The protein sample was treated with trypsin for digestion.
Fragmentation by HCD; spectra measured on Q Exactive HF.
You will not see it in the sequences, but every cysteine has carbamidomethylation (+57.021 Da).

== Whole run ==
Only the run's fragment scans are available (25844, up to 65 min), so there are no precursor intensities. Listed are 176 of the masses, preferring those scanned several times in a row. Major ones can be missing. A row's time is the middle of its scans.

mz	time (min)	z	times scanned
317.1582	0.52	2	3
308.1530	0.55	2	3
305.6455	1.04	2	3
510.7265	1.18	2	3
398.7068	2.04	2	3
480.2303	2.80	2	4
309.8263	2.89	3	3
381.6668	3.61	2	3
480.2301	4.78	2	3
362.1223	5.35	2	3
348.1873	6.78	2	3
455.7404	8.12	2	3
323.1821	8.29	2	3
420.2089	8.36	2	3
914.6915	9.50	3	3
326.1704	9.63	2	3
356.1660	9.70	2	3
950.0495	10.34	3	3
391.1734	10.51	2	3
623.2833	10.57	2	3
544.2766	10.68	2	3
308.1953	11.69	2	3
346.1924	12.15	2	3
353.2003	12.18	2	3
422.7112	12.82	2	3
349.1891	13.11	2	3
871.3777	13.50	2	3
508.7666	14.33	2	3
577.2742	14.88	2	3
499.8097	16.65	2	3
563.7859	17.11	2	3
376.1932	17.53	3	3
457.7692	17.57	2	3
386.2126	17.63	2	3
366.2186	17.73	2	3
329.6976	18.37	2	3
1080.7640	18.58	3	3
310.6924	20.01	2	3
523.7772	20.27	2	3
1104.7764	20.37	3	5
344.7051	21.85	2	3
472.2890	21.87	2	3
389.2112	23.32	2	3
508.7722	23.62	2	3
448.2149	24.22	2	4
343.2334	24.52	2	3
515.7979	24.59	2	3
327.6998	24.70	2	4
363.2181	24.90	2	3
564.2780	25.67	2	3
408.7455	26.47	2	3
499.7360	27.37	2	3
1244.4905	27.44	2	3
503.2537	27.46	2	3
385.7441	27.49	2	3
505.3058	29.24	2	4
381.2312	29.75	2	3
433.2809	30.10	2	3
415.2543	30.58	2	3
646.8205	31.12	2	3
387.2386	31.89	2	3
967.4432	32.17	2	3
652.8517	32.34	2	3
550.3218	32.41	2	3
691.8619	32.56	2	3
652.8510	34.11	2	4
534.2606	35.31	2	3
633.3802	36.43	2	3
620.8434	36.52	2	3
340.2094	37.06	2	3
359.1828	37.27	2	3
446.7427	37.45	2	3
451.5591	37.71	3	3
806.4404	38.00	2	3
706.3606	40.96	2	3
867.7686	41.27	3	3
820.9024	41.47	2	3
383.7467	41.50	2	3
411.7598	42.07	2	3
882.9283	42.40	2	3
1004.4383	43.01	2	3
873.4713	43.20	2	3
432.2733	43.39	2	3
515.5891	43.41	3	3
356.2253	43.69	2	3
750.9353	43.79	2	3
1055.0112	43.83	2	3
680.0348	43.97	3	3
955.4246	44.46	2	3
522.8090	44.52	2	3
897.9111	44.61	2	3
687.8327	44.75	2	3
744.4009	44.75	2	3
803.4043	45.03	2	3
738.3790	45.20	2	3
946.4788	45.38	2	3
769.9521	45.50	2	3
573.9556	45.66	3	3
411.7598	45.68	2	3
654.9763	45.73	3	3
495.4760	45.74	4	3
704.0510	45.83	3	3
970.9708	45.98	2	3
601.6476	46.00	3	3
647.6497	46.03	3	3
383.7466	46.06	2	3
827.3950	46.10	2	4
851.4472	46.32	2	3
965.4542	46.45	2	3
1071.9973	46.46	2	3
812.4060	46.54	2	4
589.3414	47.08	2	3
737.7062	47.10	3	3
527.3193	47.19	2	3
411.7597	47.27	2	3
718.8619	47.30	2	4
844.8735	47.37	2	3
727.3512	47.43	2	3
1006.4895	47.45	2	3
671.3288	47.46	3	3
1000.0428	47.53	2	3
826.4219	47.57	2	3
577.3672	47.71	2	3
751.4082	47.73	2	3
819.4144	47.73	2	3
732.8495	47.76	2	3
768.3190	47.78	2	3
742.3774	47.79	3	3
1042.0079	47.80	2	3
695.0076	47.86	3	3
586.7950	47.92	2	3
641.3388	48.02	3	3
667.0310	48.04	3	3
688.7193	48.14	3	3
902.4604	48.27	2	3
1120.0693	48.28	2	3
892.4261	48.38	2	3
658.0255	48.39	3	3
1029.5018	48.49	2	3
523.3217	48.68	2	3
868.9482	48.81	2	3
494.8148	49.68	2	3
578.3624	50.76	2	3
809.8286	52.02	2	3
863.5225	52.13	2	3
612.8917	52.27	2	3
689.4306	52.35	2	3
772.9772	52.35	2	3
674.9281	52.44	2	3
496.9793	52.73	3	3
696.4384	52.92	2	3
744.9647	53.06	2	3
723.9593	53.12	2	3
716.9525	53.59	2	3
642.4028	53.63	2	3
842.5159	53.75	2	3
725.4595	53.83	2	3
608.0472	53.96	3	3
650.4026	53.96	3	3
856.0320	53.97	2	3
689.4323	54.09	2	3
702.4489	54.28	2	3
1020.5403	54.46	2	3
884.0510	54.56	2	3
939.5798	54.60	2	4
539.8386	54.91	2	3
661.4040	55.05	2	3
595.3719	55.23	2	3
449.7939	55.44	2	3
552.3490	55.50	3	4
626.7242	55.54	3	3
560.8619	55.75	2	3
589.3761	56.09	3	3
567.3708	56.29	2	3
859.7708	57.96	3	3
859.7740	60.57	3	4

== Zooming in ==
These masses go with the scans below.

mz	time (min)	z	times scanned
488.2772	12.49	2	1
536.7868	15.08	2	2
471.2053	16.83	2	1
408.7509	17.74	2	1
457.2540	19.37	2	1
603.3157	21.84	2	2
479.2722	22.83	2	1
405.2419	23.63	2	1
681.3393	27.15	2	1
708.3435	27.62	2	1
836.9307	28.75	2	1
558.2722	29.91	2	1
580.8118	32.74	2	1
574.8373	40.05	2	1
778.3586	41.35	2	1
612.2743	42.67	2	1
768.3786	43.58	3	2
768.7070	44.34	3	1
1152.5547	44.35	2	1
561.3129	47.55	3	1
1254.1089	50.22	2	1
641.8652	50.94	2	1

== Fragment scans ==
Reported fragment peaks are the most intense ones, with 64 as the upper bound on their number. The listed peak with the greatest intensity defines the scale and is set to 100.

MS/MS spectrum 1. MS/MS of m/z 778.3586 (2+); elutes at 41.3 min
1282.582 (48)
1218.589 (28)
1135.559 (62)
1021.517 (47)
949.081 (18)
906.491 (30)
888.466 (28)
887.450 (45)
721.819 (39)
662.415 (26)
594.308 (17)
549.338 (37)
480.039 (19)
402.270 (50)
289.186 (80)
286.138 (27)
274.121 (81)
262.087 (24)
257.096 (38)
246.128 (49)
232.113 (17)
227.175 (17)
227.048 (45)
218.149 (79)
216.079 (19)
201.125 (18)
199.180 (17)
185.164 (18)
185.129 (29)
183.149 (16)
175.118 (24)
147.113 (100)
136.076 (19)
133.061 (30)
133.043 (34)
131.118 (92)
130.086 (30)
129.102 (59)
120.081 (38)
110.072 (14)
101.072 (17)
Annotated peaks:
y1: 147.113
y2: 218.149
y3: 289.186
y4: 402.270
y5: 549.338
y6: 662.415
y8: 906.491
y9: 1021.517
y10: 1135.559
y12 2+: 721.819
b2: 274.121
y1-H2O: 129.102
y1-NH3: 130.086
y2-NH3: 201.125
y11-CH4SO: 1218.589
a2: 246.128
internal LA: 185.129
internal M[+15.9949]N: 262.087
immonium F: 120.081
immonium C(cam): 133.043
Interpretation: LCM[+15.9949]NDEDLFLAAK (0.99)

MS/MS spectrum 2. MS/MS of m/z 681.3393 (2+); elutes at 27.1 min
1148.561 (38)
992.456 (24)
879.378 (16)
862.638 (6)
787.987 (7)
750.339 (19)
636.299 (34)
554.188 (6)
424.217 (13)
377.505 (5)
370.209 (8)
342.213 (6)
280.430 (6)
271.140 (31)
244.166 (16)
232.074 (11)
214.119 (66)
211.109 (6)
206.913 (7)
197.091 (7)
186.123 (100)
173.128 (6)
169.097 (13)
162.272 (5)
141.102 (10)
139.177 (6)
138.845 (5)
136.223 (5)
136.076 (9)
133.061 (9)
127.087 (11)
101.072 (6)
Annotated peaks:
y4: 424.217
y6: 636.299
y7: 750.339
y8: 879.378
y9: 992.456
y11: 1148.561
b2: 214.119
b3: 271.140
b4: 370.209
b2-NH3: 197.091
a2: 186.123
a4: 342.213
immonium Y: 136.076
Interpretation: NVGVIENPDGYGK (0.99)

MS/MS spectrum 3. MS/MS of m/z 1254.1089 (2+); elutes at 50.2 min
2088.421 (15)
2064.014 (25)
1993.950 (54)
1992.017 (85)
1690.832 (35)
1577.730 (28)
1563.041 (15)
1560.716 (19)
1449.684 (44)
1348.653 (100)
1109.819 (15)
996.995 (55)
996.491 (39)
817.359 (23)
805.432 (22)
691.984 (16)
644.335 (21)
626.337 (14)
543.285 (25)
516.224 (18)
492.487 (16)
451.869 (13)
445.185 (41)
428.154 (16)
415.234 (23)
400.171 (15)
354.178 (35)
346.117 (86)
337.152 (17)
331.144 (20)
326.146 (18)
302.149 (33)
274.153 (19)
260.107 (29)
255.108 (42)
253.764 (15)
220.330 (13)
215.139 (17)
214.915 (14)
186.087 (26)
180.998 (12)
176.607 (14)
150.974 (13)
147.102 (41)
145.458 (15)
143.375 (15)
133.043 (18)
Annotated peaks:
y7: 805.432
y12: 1348.653
y15: 1690.832
y18: 1992.017
y18 2+: 996.491
b2: 186.087
b3: 346.117
b4: 445.185
b5: 516.224
b8: 817.359
y14-NH3: 1560.716
b4-NH3: 428.154
internal PGF: 302.149
internal CVA: 331.144
internal PGFI: 415.234
internal PGFIQT: 644.335
immonium C(cam): 133.043
y18 2+ iso1: 996.995
Interpretation: ANCVAPGFIQTPMTDVLSEDTIK (0.90)

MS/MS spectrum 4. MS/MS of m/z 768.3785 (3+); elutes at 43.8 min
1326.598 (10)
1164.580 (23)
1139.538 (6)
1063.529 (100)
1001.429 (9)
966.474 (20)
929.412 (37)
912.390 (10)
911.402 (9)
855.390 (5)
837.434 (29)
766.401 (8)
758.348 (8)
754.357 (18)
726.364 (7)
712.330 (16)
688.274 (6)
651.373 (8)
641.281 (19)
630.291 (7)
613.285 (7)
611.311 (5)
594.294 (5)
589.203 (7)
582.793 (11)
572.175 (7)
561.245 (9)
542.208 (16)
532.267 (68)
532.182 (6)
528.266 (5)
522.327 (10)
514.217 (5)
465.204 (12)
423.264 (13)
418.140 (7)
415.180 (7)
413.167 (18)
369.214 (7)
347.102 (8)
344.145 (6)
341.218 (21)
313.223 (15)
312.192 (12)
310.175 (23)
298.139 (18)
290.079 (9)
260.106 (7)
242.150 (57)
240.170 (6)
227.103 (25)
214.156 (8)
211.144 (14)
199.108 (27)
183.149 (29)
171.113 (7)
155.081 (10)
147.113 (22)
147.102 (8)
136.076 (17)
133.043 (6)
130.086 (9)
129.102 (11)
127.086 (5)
Annotated peaks:
y1: 147.113
y2: 310.175
y3: 423.264
y4: 522.327
y5: 651.373
y6: 766.401
y7: 837.434
y8: 966.474
y9: 1063.529
y9 2+: 532.267
y10: 1164.580
y10 2+: 582.793
b3: 242.150
b4: 341.218
b6: 630.291
b8: 758.348
b10: 929.412
y1-H2O: 129.102
y1-NH3: 130.086
b10-H2O: 911.402
b10-NH3: 912.390
a3: 214.156
a4: 313.223
internal GP-CO: 127.086
internal GP: 155.081
internal GI: 171.113
internal PI-CO: 183.149
internal TP: 199.108
internal PI: 211.144
internal PE: 227.103
internal VC: 260.106
internal CE: 290.079
internal PEA: 298.139
internal PIT: 312.192
internal DEV: 344.145
internal CEG: 347.102
internal GPIT: 369.214
internal PEAD: 413.167
internal ADEV: 415.180
internal CEGA: 418.140
internal PEADE: 542.208
internal PEADEV: 641.281
immonium C(cam): 133.043
immonium Y: 136.076
Interpretation: AGIVCEGANGPITPEADEVLYK (0.99)

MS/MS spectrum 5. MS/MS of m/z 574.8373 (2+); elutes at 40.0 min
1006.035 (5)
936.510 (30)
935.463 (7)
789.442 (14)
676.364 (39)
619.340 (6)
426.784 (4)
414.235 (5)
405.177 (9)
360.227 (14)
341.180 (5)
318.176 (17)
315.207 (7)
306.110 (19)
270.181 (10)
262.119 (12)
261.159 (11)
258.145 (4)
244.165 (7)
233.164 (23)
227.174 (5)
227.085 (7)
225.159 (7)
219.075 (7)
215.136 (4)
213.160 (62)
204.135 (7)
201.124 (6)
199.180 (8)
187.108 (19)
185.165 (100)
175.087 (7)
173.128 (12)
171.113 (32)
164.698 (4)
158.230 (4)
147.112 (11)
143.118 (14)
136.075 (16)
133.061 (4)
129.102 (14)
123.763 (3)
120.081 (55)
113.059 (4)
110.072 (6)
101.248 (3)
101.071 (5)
Annotated peaks:
y1: 147.112
y2: 204.135
y3: 318.176
y6: 619.340
y7: 676.364
y8: 789.442
y9: 936.510
b2: 213.160
b3: 360.227
y1-H2O: 129.102
y2-NH3: 187.108
y4-NH3: 414.235
y5-NH3 2+: 258.145
a2: 185.165
internal LG-CO: 143.118
internal LG: 171.113
internal TI: 215.136
internal IF-CO: 233.164
internal IF: 261.159
immonium F: 120.081
Interpretation: VIFLGSTINGK (0.99)

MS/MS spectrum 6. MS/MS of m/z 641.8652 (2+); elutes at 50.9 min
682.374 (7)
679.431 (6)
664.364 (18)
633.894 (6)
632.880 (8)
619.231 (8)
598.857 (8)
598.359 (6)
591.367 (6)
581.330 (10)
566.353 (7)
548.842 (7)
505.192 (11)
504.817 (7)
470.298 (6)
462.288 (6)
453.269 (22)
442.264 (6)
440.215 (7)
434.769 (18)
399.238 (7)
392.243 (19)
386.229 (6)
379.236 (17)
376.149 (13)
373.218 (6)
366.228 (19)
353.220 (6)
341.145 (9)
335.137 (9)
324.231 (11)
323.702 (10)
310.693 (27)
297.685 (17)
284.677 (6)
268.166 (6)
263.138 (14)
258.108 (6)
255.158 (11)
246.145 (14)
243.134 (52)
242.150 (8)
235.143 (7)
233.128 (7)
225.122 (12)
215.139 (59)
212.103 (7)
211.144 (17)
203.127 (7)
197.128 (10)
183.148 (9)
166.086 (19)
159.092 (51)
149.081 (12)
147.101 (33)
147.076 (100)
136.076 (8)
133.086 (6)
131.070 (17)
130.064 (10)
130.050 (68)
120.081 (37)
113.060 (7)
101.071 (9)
Annotated peaks:
y1: 147.076
y2: 246.145
b2: 243.134
b4: 453.269
b5: 566.353
b6: 679.431
y1-NH3: 130.050
b2-H2O: 225.122
a2: 215.139
internal PLLEQ: 581.330
internal PLLEQT: 682.374
immonium Q: 101.071
Interpretation: ELLPLLEQTVQ (0.98)

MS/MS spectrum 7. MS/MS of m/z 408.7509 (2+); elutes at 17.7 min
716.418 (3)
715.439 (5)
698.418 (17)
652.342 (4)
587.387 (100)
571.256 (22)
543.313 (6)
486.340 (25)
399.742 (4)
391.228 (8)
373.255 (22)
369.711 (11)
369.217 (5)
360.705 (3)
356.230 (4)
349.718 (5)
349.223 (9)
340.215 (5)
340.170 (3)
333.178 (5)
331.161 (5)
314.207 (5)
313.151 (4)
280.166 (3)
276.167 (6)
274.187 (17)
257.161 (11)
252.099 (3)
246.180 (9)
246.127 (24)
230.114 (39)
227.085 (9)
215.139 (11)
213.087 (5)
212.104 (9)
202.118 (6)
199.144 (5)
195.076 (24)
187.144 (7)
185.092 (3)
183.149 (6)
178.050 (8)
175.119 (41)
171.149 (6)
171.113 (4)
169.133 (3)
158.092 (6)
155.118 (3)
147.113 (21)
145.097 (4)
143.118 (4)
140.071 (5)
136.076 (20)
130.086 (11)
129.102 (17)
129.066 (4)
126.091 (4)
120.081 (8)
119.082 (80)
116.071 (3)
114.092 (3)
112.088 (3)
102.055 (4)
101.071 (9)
Annotated peaks:
y1: 175.119
y2: 274.187
y3: 373.255
y4: 486.340
y5: 587.387
y6: 715.439
b2: 230.114
b3: 331.161
b5: 543.313
y1-NH3: 158.092
y2-NH3: 257.161
y3-NH3: 356.230
y6-NH3: 698.418
y6-H2O 2+: 349.223
b2-H2O: 212.104
b2-NH3: 213.087
b3-H2O: 313.151
a2: 202.118
p-H2O 2+: 399.742
internal VV-CO: 171.149
internal TL-CO: 187.144
internal VV: 199.144
internal TL: 215.139
internal TLV: 314.207
immonium Q: 101.071
immonium R-NH3: 112.088
Interpretation: TQTLVVR (0.99)

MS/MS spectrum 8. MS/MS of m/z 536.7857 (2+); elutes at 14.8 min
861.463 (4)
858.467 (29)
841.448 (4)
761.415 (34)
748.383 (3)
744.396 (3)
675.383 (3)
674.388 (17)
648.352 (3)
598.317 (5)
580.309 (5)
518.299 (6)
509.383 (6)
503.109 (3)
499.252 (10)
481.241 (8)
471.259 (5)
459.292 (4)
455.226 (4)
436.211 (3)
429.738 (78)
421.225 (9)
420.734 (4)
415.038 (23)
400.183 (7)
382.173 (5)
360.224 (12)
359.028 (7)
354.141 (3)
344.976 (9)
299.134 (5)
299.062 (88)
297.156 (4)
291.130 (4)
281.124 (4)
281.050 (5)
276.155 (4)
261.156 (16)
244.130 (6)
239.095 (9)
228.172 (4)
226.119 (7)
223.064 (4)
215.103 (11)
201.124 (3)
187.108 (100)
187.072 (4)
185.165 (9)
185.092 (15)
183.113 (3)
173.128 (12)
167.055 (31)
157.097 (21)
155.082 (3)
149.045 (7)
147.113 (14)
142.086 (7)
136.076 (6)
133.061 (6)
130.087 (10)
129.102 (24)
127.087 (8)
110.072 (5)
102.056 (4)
Annotated peaks:
y1: 147.113
y2: 261.156
y3: 360.224
y4: 459.292
y6: 674.388
y7: 761.415
y8: 858.467
y8 2+: 429.738
b2: 215.103
y1-H2O: 129.102
y1-NH3: 130.087
y2-NH3: 244.130
y8-NH3: 841.448
y8-H2O 2+: 420.734
y8-NH3 2+: 421.225
a2: 187.108
internal PS-CO: 157.097
internal TV-CO: 173.128
internal TV-H2O: 183.113
internal PS: 185.092
internal TV: 201.124
internal PSN-H2O: 281.124
internal PSN: 299.134
internal PSNT: 400.183
internal PSNTV: 499.252
internal PSNTVV: 598.317
Interpretation: DVPSNTVVNK (0.99)

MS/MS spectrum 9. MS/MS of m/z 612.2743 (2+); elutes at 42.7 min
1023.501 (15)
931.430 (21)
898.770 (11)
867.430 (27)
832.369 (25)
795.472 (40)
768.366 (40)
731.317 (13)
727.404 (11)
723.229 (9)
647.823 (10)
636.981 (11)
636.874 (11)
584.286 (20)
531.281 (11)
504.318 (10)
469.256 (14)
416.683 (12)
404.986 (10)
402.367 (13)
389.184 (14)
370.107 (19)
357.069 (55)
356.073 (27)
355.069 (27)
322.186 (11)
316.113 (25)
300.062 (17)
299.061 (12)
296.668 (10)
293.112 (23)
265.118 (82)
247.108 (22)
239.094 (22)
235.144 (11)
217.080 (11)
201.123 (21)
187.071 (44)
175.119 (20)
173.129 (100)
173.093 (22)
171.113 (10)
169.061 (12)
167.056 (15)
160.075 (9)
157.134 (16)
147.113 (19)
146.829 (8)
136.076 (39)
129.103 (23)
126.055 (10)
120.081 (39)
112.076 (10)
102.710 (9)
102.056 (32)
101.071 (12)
Annotated peaks:
y1: 175.119
y2: 322.186
y3: 469.256
y4: 584.286
y5: 731.317
y6: 832.369
y6 2+: 416.683
y7: 931.430
b2: 293.112
y6-CH4SO: 768.366
y7-CH4SO: 867.430
a1: 102.056
a2: 265.118
immonium F: 120.081
immonium Y: 136.076
Interpretation: EYVTM[+15.9949]DFFR (0.99)

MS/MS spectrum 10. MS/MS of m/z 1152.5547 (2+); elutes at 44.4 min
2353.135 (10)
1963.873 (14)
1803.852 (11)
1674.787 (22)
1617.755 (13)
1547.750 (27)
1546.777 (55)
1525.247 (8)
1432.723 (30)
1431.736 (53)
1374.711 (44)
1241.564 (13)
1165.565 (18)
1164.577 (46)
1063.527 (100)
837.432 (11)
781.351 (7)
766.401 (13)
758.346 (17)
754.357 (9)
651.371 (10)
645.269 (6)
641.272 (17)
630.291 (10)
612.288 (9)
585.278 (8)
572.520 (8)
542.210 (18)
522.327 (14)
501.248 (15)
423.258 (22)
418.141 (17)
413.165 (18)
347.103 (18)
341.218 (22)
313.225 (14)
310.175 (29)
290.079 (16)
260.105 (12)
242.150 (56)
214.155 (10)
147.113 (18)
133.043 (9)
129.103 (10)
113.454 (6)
Compared with scan 4, this peptide measures about 0.98 Da heavier. Recurring here: that scan's y2, y3, y4, y5, y6, y7, y9 and y10.
Annotated peaks:
y1: 147.113
y2: 310.175
y3: 423.258
y4: 522.327
y5: 651.371
y6: 766.401
y7: 837.432
y9: 1063.527
y10: 1164.577
y12: 1374.711
y13: 1431.736
y14: 1546.777
y17: 1803.852
y18: 1963.873
b3: 242.150
b4: 341.218
b5: 501.248
b6: 630.291
b8: 758.346
b13: 1241.564
y1-H2O: 129.103
b6-H2O: 612.288
a3: 214.155
a4: 313.225
internal VC: 260.105
internal CE: 290.079
internal CEG: 347.103
internal PEAD: 413.165
internal CEGA: 418.141
internal PEADE: 542.210
internal PEADEV: 641.272
immonium C(cam): 133.043
Interpretation: AGIVCEGAN[+0.9840]GPITPEADEVLYK (0.95)

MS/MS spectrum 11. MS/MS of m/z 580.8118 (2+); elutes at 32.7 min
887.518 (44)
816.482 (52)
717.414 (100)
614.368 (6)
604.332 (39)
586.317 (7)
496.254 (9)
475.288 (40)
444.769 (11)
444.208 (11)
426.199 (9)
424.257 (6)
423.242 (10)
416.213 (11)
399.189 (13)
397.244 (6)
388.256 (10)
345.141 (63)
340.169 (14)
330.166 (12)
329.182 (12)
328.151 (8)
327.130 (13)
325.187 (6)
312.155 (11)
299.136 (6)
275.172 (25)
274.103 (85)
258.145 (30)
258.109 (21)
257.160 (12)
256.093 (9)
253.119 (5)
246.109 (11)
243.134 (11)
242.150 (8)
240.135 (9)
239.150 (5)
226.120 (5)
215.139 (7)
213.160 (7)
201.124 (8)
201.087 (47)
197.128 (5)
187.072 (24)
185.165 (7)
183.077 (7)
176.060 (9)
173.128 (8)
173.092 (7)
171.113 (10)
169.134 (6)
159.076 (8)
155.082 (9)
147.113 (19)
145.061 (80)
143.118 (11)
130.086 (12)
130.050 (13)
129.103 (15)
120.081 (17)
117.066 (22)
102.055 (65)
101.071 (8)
Annotated peaks:
y1: 147.113
y2: 275.172
y3: 388.256
y4: 475.288
y5: 604.332
y6: 717.414
y7: 816.482
y8: 887.518
b2: 145.061
b3: 274.103
b4: 345.141
b5: 444.208
y1-H2O: 129.103
y1-NH3: 130.086
y2-H2O: 257.160
y2-NH3: 258.145
y5-H2O: 586.317
b3-H2O: 256.093
b4-H2O: 327.130
b5-H2O: 426.199
a2: 117.066
a3: 246.109
a5: 416.213
internal AV-CO: 143.118
internal GE-CO: 159.076
internal AV: 171.113
internal EA-CO: 173.092
internal SL-CO: 173.128
internal EA-H2O: 183.077
internal VL-CO: 185.165
internal GE: 187.072
internal EA: 201.087
internal SL: 201.124
internal VL: 213.160
internal LE-CO: 215.139
internal LQ: 242.150
internal LE: 243.134
internal GEA: 258.109
internal LES-H2O: 312.155
internal SLQ: 329.182
internal LES: 330.166
immonium Q: 101.071
immonium E: 102.055
Interpretation: SGEAVLESLQK (0.99)

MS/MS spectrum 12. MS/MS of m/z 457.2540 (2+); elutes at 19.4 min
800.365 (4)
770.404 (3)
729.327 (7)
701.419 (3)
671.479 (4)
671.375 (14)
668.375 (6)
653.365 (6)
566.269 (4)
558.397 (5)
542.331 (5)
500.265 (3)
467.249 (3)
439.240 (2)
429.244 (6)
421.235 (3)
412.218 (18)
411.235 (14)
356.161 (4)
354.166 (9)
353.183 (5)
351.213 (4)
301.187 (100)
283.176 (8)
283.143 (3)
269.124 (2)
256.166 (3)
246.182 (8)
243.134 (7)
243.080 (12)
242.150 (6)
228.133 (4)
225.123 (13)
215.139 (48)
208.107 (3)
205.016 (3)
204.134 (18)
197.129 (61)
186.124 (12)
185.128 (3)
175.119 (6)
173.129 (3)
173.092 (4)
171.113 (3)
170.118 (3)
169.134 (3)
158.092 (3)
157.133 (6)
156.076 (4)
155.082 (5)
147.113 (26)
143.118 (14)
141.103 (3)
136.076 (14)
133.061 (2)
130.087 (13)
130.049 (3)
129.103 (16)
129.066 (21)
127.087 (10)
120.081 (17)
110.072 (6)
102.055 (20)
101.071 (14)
Annotated peaks:
y1: 147.113
y2: 204.134
y3: 301.187
y4: 429.244
y5: 542.331
y6: 671.375
b2: 243.134
y1-H2O: 129.103
y1-NH3: 130.087
y2-H2O: 186.124
y3-H2O: 283.176
y4-H2O: 411.235
y4-NH3: 412.218
y6-H2O: 653.365
b2-H2O: 225.123
b3-H2O: 354.166
b4-H2O: 467.249
a1: 102.055
a2: 215.139
internal PG-CO: 127.087
internal PG: 155.082
internal IQ: 242.150
immonium Q: 101.071
Interpretation: EIEIQPGK (0.99)

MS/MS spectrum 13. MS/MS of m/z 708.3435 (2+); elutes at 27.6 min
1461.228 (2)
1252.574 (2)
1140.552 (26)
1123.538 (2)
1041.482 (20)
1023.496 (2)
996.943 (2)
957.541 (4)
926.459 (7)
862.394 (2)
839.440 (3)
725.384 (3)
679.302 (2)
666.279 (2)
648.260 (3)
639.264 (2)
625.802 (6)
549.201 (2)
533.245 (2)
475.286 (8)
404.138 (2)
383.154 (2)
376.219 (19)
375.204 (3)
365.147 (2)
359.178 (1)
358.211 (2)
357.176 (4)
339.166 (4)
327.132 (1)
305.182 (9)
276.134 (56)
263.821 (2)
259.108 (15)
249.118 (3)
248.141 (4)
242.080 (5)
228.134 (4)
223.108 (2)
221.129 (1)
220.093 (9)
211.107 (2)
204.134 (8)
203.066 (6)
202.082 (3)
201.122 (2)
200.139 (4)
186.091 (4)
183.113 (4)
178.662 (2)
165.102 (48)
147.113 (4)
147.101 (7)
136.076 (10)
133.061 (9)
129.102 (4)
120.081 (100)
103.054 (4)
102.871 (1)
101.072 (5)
Annotated peaks:
y1: 147.113
y2: 204.134
y3: 305.182
y4: 376.219
y5: 475.286
y7: 725.384
y9: 926.459
y10: 1041.482
y11: 1140.552
b2: 276.134
b3: 375.204
y1-H2O: 129.102
y4-H2O: 358.211
y12-H2O 2+: 625.802
b2-NH3: 259.108
a2: 248.141
internal QV-CO: 200.139
internal SN: 202.082
internal DS: 203.066
internal QV: 228.134
internal NSY: 365.147
internal DSNS: 404.138
immonium Q: 101.072
immonium F: 120.081
immonium Y: 136.076
Interpretation: FQVDSNSYVATGK (0.99)

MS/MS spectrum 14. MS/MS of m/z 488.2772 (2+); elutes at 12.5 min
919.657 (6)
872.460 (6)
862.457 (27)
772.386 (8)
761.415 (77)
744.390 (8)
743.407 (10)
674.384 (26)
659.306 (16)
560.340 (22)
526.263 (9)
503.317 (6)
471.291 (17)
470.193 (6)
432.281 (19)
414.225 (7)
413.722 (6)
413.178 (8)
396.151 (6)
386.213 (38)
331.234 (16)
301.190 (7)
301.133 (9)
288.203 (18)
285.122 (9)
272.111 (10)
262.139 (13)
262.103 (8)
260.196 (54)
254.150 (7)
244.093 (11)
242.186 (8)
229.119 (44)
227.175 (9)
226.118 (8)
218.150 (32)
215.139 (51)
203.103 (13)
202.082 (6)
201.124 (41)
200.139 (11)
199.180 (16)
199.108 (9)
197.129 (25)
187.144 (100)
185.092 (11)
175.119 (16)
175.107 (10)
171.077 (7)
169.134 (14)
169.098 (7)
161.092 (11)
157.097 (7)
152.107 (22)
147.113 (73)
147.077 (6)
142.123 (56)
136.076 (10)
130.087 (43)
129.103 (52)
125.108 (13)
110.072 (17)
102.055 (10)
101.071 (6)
Annotated peaks:
y1: 147.113
y2: 218.150
y3: 331.234
y4: 432.281
y5: 503.317
y6: 560.340
y7: 674.384
y8: 761.415
y9: 862.457
b2: 215.139
y1-H2O: 129.103
y1-NH3: 130.087
y2-H2O: 200.139
y2-NH3: 201.124
y8-H2O: 743.407
y8-NH3: 744.390
b2-H2O: 197.129
b6-H2O: 526.263
a2: 187.144
internal SN: 202.082
Interpretation: LTSNGATIAK (0.99)

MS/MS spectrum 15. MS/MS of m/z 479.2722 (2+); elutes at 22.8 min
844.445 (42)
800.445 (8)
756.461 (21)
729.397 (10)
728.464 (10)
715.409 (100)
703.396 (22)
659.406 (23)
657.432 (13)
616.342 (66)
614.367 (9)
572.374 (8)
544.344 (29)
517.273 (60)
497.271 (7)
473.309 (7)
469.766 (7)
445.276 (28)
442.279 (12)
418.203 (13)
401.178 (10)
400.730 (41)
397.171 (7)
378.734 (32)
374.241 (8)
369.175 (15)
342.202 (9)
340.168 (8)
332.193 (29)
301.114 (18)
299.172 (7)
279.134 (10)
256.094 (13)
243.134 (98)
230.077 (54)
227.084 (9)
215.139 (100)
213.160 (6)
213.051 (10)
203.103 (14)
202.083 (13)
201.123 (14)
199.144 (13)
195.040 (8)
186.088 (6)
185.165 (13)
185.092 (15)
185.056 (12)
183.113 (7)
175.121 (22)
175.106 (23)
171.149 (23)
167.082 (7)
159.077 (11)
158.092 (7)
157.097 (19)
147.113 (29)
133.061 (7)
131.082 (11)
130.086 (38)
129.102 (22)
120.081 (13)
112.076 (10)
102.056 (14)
Annotated peaks:
y1: 147.113
y3: 332.193
y4: 445.276
y5: 544.344
y6: 657.432
y7: 728.464
b2: 230.077
b3: 301.114
y1-H2O: 129.102
y1-NH3: 130.086
b2-NH3: 213.051
b4-NH3: 397.171
a2: 202.083
internal NAL: 299.172
Interpretation: DNALVIGQK (0.99)

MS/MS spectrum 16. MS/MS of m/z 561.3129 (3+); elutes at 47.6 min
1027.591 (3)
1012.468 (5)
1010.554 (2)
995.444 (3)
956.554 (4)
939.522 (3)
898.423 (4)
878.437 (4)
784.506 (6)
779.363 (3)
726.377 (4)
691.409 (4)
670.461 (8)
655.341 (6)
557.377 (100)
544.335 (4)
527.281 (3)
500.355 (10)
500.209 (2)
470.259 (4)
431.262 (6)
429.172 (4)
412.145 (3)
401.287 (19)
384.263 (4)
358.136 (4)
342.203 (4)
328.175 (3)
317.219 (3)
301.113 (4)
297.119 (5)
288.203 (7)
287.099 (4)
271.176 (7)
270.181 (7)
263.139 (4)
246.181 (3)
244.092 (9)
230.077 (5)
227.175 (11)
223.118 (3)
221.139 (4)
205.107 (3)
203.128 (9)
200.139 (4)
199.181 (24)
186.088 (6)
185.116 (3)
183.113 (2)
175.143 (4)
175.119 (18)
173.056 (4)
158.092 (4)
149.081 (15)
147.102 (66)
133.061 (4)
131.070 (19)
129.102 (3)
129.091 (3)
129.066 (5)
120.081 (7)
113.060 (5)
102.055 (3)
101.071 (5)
Annotated peaks:
y1: 175.119
y2: 288.203
y3: 401.287
y4: 500.355
y5: 557.377
y6: 670.461
y7: 784.506
y9: 956.554
y10: 1027.591
b2: 227.175
b3: 342.203
b4: 470.259
b5: 527.281
b6: 655.341
b7: 726.377
b9: 898.423
b10: 1012.468
y1-NH3: 158.092
y2-NH3: 271.176
y3-NH3: 384.263
y9-NH3: 939.522
y10-NH3: 1010.554
b10-NH3: 995.444
a2: 199.181
internal AG: 129.066
internal GD: 173.056
internal QG: 186.088
internal DN: 230.077
internal DQ: 244.092
internal IGV: 270.181
internal GDN: 287.099
internal DQG: 301.113
internal AGDN: 358.136
internal DQGQ: 429.172
immonium Q: 101.071
Interpretation: LLDQGQAGDNIGVLLR (0.99)

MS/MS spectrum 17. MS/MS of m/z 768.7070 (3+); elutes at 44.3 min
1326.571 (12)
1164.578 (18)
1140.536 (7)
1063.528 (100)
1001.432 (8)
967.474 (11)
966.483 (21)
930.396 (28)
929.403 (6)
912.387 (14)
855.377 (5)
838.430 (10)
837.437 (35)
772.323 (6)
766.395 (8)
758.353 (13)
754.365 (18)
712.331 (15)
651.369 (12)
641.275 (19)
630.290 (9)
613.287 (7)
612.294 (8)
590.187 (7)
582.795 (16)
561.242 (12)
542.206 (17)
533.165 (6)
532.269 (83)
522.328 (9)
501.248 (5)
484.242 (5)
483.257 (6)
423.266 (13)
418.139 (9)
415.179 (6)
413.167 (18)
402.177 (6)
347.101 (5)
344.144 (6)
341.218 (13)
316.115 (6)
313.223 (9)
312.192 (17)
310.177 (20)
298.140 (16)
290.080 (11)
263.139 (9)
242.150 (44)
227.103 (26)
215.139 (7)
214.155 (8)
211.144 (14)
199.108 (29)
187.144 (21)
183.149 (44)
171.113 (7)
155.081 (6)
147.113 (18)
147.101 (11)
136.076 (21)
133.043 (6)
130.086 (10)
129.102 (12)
The same neutral mass as scan 10, at another charge and at about the same time. Shared peaks include scan 10's y2, y3, y4, y5, y6, y7, y9 and y10.
Annotated peaks:
y1: 147.113
y2: 310.177
y3: 423.266
y4: 522.328
y5: 651.369
y6: 766.395
y7: 837.437
y8: 966.483
y9: 1063.528
y9 2+: 532.269
y10: 1164.578
y10 2+: 582.795
b3: 242.150
b4: 341.218
b5: 501.248
b6: 630.290
b8: 758.353
b10: 930.396
b12: 1140.536
y1-H2O: 129.102
y1-NH3: 130.086
b9-H2O: 855.377
b10-H2O: 912.387
a3: 214.155
a4: 313.223
internal GP: 155.081
internal GI: 171.113
internal PI-CO: 183.149
internal IT-CO: 187.144
internal TP: 199.108
internal PI: 211.144
internal IT: 215.139
internal PE: 227.103
internal CE: 290.080
internal PEA: 298.140
internal PIT: 312.192
internal EAD: 316.115
internal DEV: 344.144
internal CEG: 347.101
internal PEAD: 413.167
internal ADEV: 415.179
internal CEGA: 418.139
internal PEADE: 542.206
internal PEADEV: 641.275
immonium C(cam): 133.043
immonium Y: 136.076
Interpretation: AGIVCEGAN[+0.9840]GPITPEADEVLYK (0.95)

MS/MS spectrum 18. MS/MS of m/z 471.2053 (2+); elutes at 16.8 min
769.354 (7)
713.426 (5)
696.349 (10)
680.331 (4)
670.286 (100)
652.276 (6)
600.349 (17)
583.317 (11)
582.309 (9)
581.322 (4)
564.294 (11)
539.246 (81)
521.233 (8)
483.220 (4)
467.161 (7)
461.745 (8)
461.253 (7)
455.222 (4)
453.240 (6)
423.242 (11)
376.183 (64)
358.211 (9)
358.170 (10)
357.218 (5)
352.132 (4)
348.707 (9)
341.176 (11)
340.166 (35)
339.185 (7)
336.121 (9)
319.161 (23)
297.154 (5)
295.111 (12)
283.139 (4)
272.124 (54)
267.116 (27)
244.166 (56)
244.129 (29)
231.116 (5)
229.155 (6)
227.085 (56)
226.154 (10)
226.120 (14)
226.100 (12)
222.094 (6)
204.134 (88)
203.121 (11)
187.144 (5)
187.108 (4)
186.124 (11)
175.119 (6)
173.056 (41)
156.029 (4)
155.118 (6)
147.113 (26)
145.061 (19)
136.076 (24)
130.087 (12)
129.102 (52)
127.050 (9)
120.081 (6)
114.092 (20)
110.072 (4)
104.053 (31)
Annotated peaks:
y1: 147.113
y2: 204.134
y3: 319.161
y4: 376.183
y5: 539.246
y6: 670.286
y7: 769.354
b2: 173.056
b3: 272.124
y1-H2O: 129.102
y1-NH3: 130.087
y2-H2O: 186.124
y2-NH3: 187.108
y4-H2O: 358.170
y5-H2O: 521.233
y6-H2O: 652.276
a2: 145.061
a3: 244.129
internal VM-CO: 203.121
internal VM: 231.116
internal MY-CO: 267.116
internal MY: 295.111
internal YGD: 336.121
internal MYG: 352.132
internal MYGD: 467.161
immonium M: 104.053
immonium Y: 136.076
Interpretation: DGVMYGDGK (0.99)

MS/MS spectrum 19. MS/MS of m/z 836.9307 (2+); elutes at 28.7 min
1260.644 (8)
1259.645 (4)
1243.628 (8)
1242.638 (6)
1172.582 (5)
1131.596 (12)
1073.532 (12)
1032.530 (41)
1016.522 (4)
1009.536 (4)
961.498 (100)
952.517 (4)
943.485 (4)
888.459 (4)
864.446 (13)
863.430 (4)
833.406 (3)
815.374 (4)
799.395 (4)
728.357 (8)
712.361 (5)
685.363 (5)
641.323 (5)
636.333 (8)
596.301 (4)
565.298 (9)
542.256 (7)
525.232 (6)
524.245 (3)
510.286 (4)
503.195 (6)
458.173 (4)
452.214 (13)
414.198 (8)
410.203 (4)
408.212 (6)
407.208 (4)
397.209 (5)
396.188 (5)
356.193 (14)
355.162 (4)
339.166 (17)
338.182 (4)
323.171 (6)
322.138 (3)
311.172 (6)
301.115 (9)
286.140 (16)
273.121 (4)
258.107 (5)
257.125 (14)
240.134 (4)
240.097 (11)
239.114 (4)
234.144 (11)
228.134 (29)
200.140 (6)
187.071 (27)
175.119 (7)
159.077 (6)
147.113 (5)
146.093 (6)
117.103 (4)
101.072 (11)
Annotated peaks:
y1: 147.113
y2: 234.144
y3: 397.209
y4: 510.286
y7: 864.446
y8: 961.498
y9: 1032.530
y10: 1131.596
b2: 187.071
b3: 286.140
b4: 414.198
b5: 542.256
b6: 641.323
b7: 712.361
y8-H2O: 943.485
y11-NH3: 1242.638
y12-H2O 2+: 685.363
b4-H2O: 396.188
b5-H2O: 524.245
b5-NH3: 525.232
b9-H2O: 888.459
b10-H2O: 1016.522
a2: 159.077
internal VQ-CO: 200.140
internal VQ: 228.134
internal QE-H2O: 240.097
internal QQ: 257.125
internal QE: 258.107
internal PPQ: 323.171
internal PQE: 355.162
internal VQQ: 356.193
internal PPQE: 452.214
internal PPQEI: 565.298
internal PPQEIY: 728.357
immonium Q: 101.072
Interpretation: GEVQQVAPPQEIYSK (0.99)

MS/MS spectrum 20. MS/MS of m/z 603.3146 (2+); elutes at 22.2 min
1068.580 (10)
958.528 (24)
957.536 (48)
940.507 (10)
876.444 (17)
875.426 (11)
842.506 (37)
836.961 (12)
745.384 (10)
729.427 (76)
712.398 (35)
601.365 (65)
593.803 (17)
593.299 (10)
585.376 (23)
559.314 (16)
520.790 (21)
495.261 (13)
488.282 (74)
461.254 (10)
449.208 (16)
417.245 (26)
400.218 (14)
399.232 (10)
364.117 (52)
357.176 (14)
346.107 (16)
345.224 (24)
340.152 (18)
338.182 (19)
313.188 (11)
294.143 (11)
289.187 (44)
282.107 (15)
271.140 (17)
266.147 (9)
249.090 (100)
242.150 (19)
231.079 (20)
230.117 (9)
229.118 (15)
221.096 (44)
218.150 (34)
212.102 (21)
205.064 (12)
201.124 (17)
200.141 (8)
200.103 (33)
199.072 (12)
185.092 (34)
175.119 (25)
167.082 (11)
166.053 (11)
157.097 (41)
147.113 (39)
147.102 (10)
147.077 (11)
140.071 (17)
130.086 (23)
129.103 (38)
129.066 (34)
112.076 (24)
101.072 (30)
Annotated peaks:
y1: 147.113
y2: 218.150
y3: 289.187
y4: 417.245
y5: 488.282
y6: 601.365
y7: 729.427
y8: 842.506
y9: 957.536
b2: 249.090
b3: 364.117
y1-H2O: 129.103
y1-NH3: 130.086
y2-H2O: 200.141
y2-NH3: 201.124
y4-H2O: 399.232
y4-NH3: 400.218
y7-NH3: 712.398
y9-NH3: 940.507
y10-H2O 2+: 520.790
b2-CH4SO: 185.092
b2-H2O: 231.079
b3-H2O: 346.107
a2: 221.096
internal AQ: 200.103
internal DI: 229.118
internal IQ: 242.150
internal AQA: 271.140
internal QIA: 313.188
internal DIQ: 357.176
immonium Q: 101.072
Interpretation: M[+15.9949]TDIQIAQAAK (0.99)

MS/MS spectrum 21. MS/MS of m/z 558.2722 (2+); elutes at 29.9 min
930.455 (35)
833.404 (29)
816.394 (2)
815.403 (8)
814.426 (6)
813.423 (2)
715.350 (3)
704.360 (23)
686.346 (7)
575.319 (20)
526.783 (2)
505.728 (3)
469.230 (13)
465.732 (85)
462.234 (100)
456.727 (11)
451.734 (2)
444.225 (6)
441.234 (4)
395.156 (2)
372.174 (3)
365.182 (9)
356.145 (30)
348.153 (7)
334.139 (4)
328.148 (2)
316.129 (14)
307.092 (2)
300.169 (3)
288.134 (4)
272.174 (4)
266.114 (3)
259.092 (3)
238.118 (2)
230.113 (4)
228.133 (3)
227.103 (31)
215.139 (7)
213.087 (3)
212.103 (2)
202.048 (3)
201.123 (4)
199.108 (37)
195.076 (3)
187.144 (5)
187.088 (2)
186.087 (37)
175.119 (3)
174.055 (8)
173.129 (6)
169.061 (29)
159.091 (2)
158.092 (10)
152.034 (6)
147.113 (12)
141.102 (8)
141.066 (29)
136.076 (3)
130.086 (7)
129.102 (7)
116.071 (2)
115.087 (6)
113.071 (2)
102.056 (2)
Annotated peaks:
y1: 147.113
y2: 365.182
y3: 462.234
y4: 575.319
y5: 704.360
y6: 833.404
y7: 930.455
y7 2+: 465.732
b2: 186.087
y1-H2O: 129.102
y1-NH3: 130.086
y2-NH3: 348.153
y3-H2O: 444.225
y5-H2O: 686.346
y7-H2O 2+: 456.727
b2-NH3: 169.061
b3-NH3: 266.114
b4-NH3: 395.156
a2: 158.092
internal PE-CO: 199.108
internal NP: 212.103
internal PE: 227.103
internal EE: 259.092
internal PW[+31.9898]-CO: 288.134
internal PW[+31.9898]: 316.129
internal PEE: 356.145
internal EEL: 372.174
internal PEEL: 469.230
immonium E: 102.056
immonium W: 159.091
Interpretation: ANPEELPW[+31.9898]K (0.90)

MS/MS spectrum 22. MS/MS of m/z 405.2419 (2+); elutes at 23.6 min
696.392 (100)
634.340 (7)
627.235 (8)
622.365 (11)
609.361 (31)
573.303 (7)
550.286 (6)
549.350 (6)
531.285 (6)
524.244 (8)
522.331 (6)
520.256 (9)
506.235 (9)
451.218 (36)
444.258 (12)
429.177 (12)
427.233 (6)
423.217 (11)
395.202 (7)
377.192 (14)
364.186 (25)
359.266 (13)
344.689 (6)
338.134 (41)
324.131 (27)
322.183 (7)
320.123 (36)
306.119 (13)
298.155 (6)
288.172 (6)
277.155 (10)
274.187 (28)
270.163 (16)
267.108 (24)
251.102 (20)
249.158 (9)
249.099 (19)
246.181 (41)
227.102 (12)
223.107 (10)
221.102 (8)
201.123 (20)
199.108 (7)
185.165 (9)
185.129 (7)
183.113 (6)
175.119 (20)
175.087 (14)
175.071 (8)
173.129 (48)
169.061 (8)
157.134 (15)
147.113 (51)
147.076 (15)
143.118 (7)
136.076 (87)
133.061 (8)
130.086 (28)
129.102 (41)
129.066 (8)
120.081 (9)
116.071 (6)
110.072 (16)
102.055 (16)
Annotated peaks:
y1: 147.113
y2: 246.181
y3: 359.266
y4: 522.331
y5: 609.361
y6: 696.392
b2: 201.123
b4: 451.218
y1-H2O: 129.102
y1-NH3: 130.086
b2-H2O: 183.113
a2: 173.129
internal SS-CO: 147.076
internal SS: 175.071
internal SY-CO: 223.107
internal YL-CO: 249.158
internal SY: 251.102
internal YL: 277.155
internal SSY-H2O: 320.123
internal SSY: 338.134
internal SYL: 364.186
immonium Y: 136.076
Interpretation: ISSYLVK (0.99)

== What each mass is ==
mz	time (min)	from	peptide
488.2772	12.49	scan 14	LTSNGATIAK
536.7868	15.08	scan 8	DVPSNTVVNK
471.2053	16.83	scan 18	DGVMYGDGK
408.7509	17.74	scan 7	TQTLVVR
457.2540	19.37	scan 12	EIEIQPGK
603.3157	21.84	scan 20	M[+15.9949]TDIQIAQAAK
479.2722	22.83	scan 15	DNALVIGQK
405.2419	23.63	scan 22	ISSYLVK
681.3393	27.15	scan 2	NVGVIENPDGYGK
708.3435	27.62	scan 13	FQVDSNSYVATGK
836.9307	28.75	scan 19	GEVQQVAPPQEIYSK
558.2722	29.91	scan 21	ANPEELPW[+31.9898]K
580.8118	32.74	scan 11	SGEAVLESLQK
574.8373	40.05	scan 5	VIFLGSTINGK
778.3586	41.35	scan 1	LCM[+15.9949]NDEDLFLAAK
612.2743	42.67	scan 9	EYVTM[+15.9949]DFFR
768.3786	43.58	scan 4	AGIVCEGANGPITPEADEVLYK
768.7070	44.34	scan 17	AGIVCEGAN[+0.9840]GPITPEADEVLYK
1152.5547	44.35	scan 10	AGIVCEGAN[+0.9840]GPITPEADEVLYK
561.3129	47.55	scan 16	LLDQGQAGDNIGVLLR
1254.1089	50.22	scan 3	ANCVAPGFIQTPMTDVLSEDTIK
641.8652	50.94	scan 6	ELLPLLEQTVQ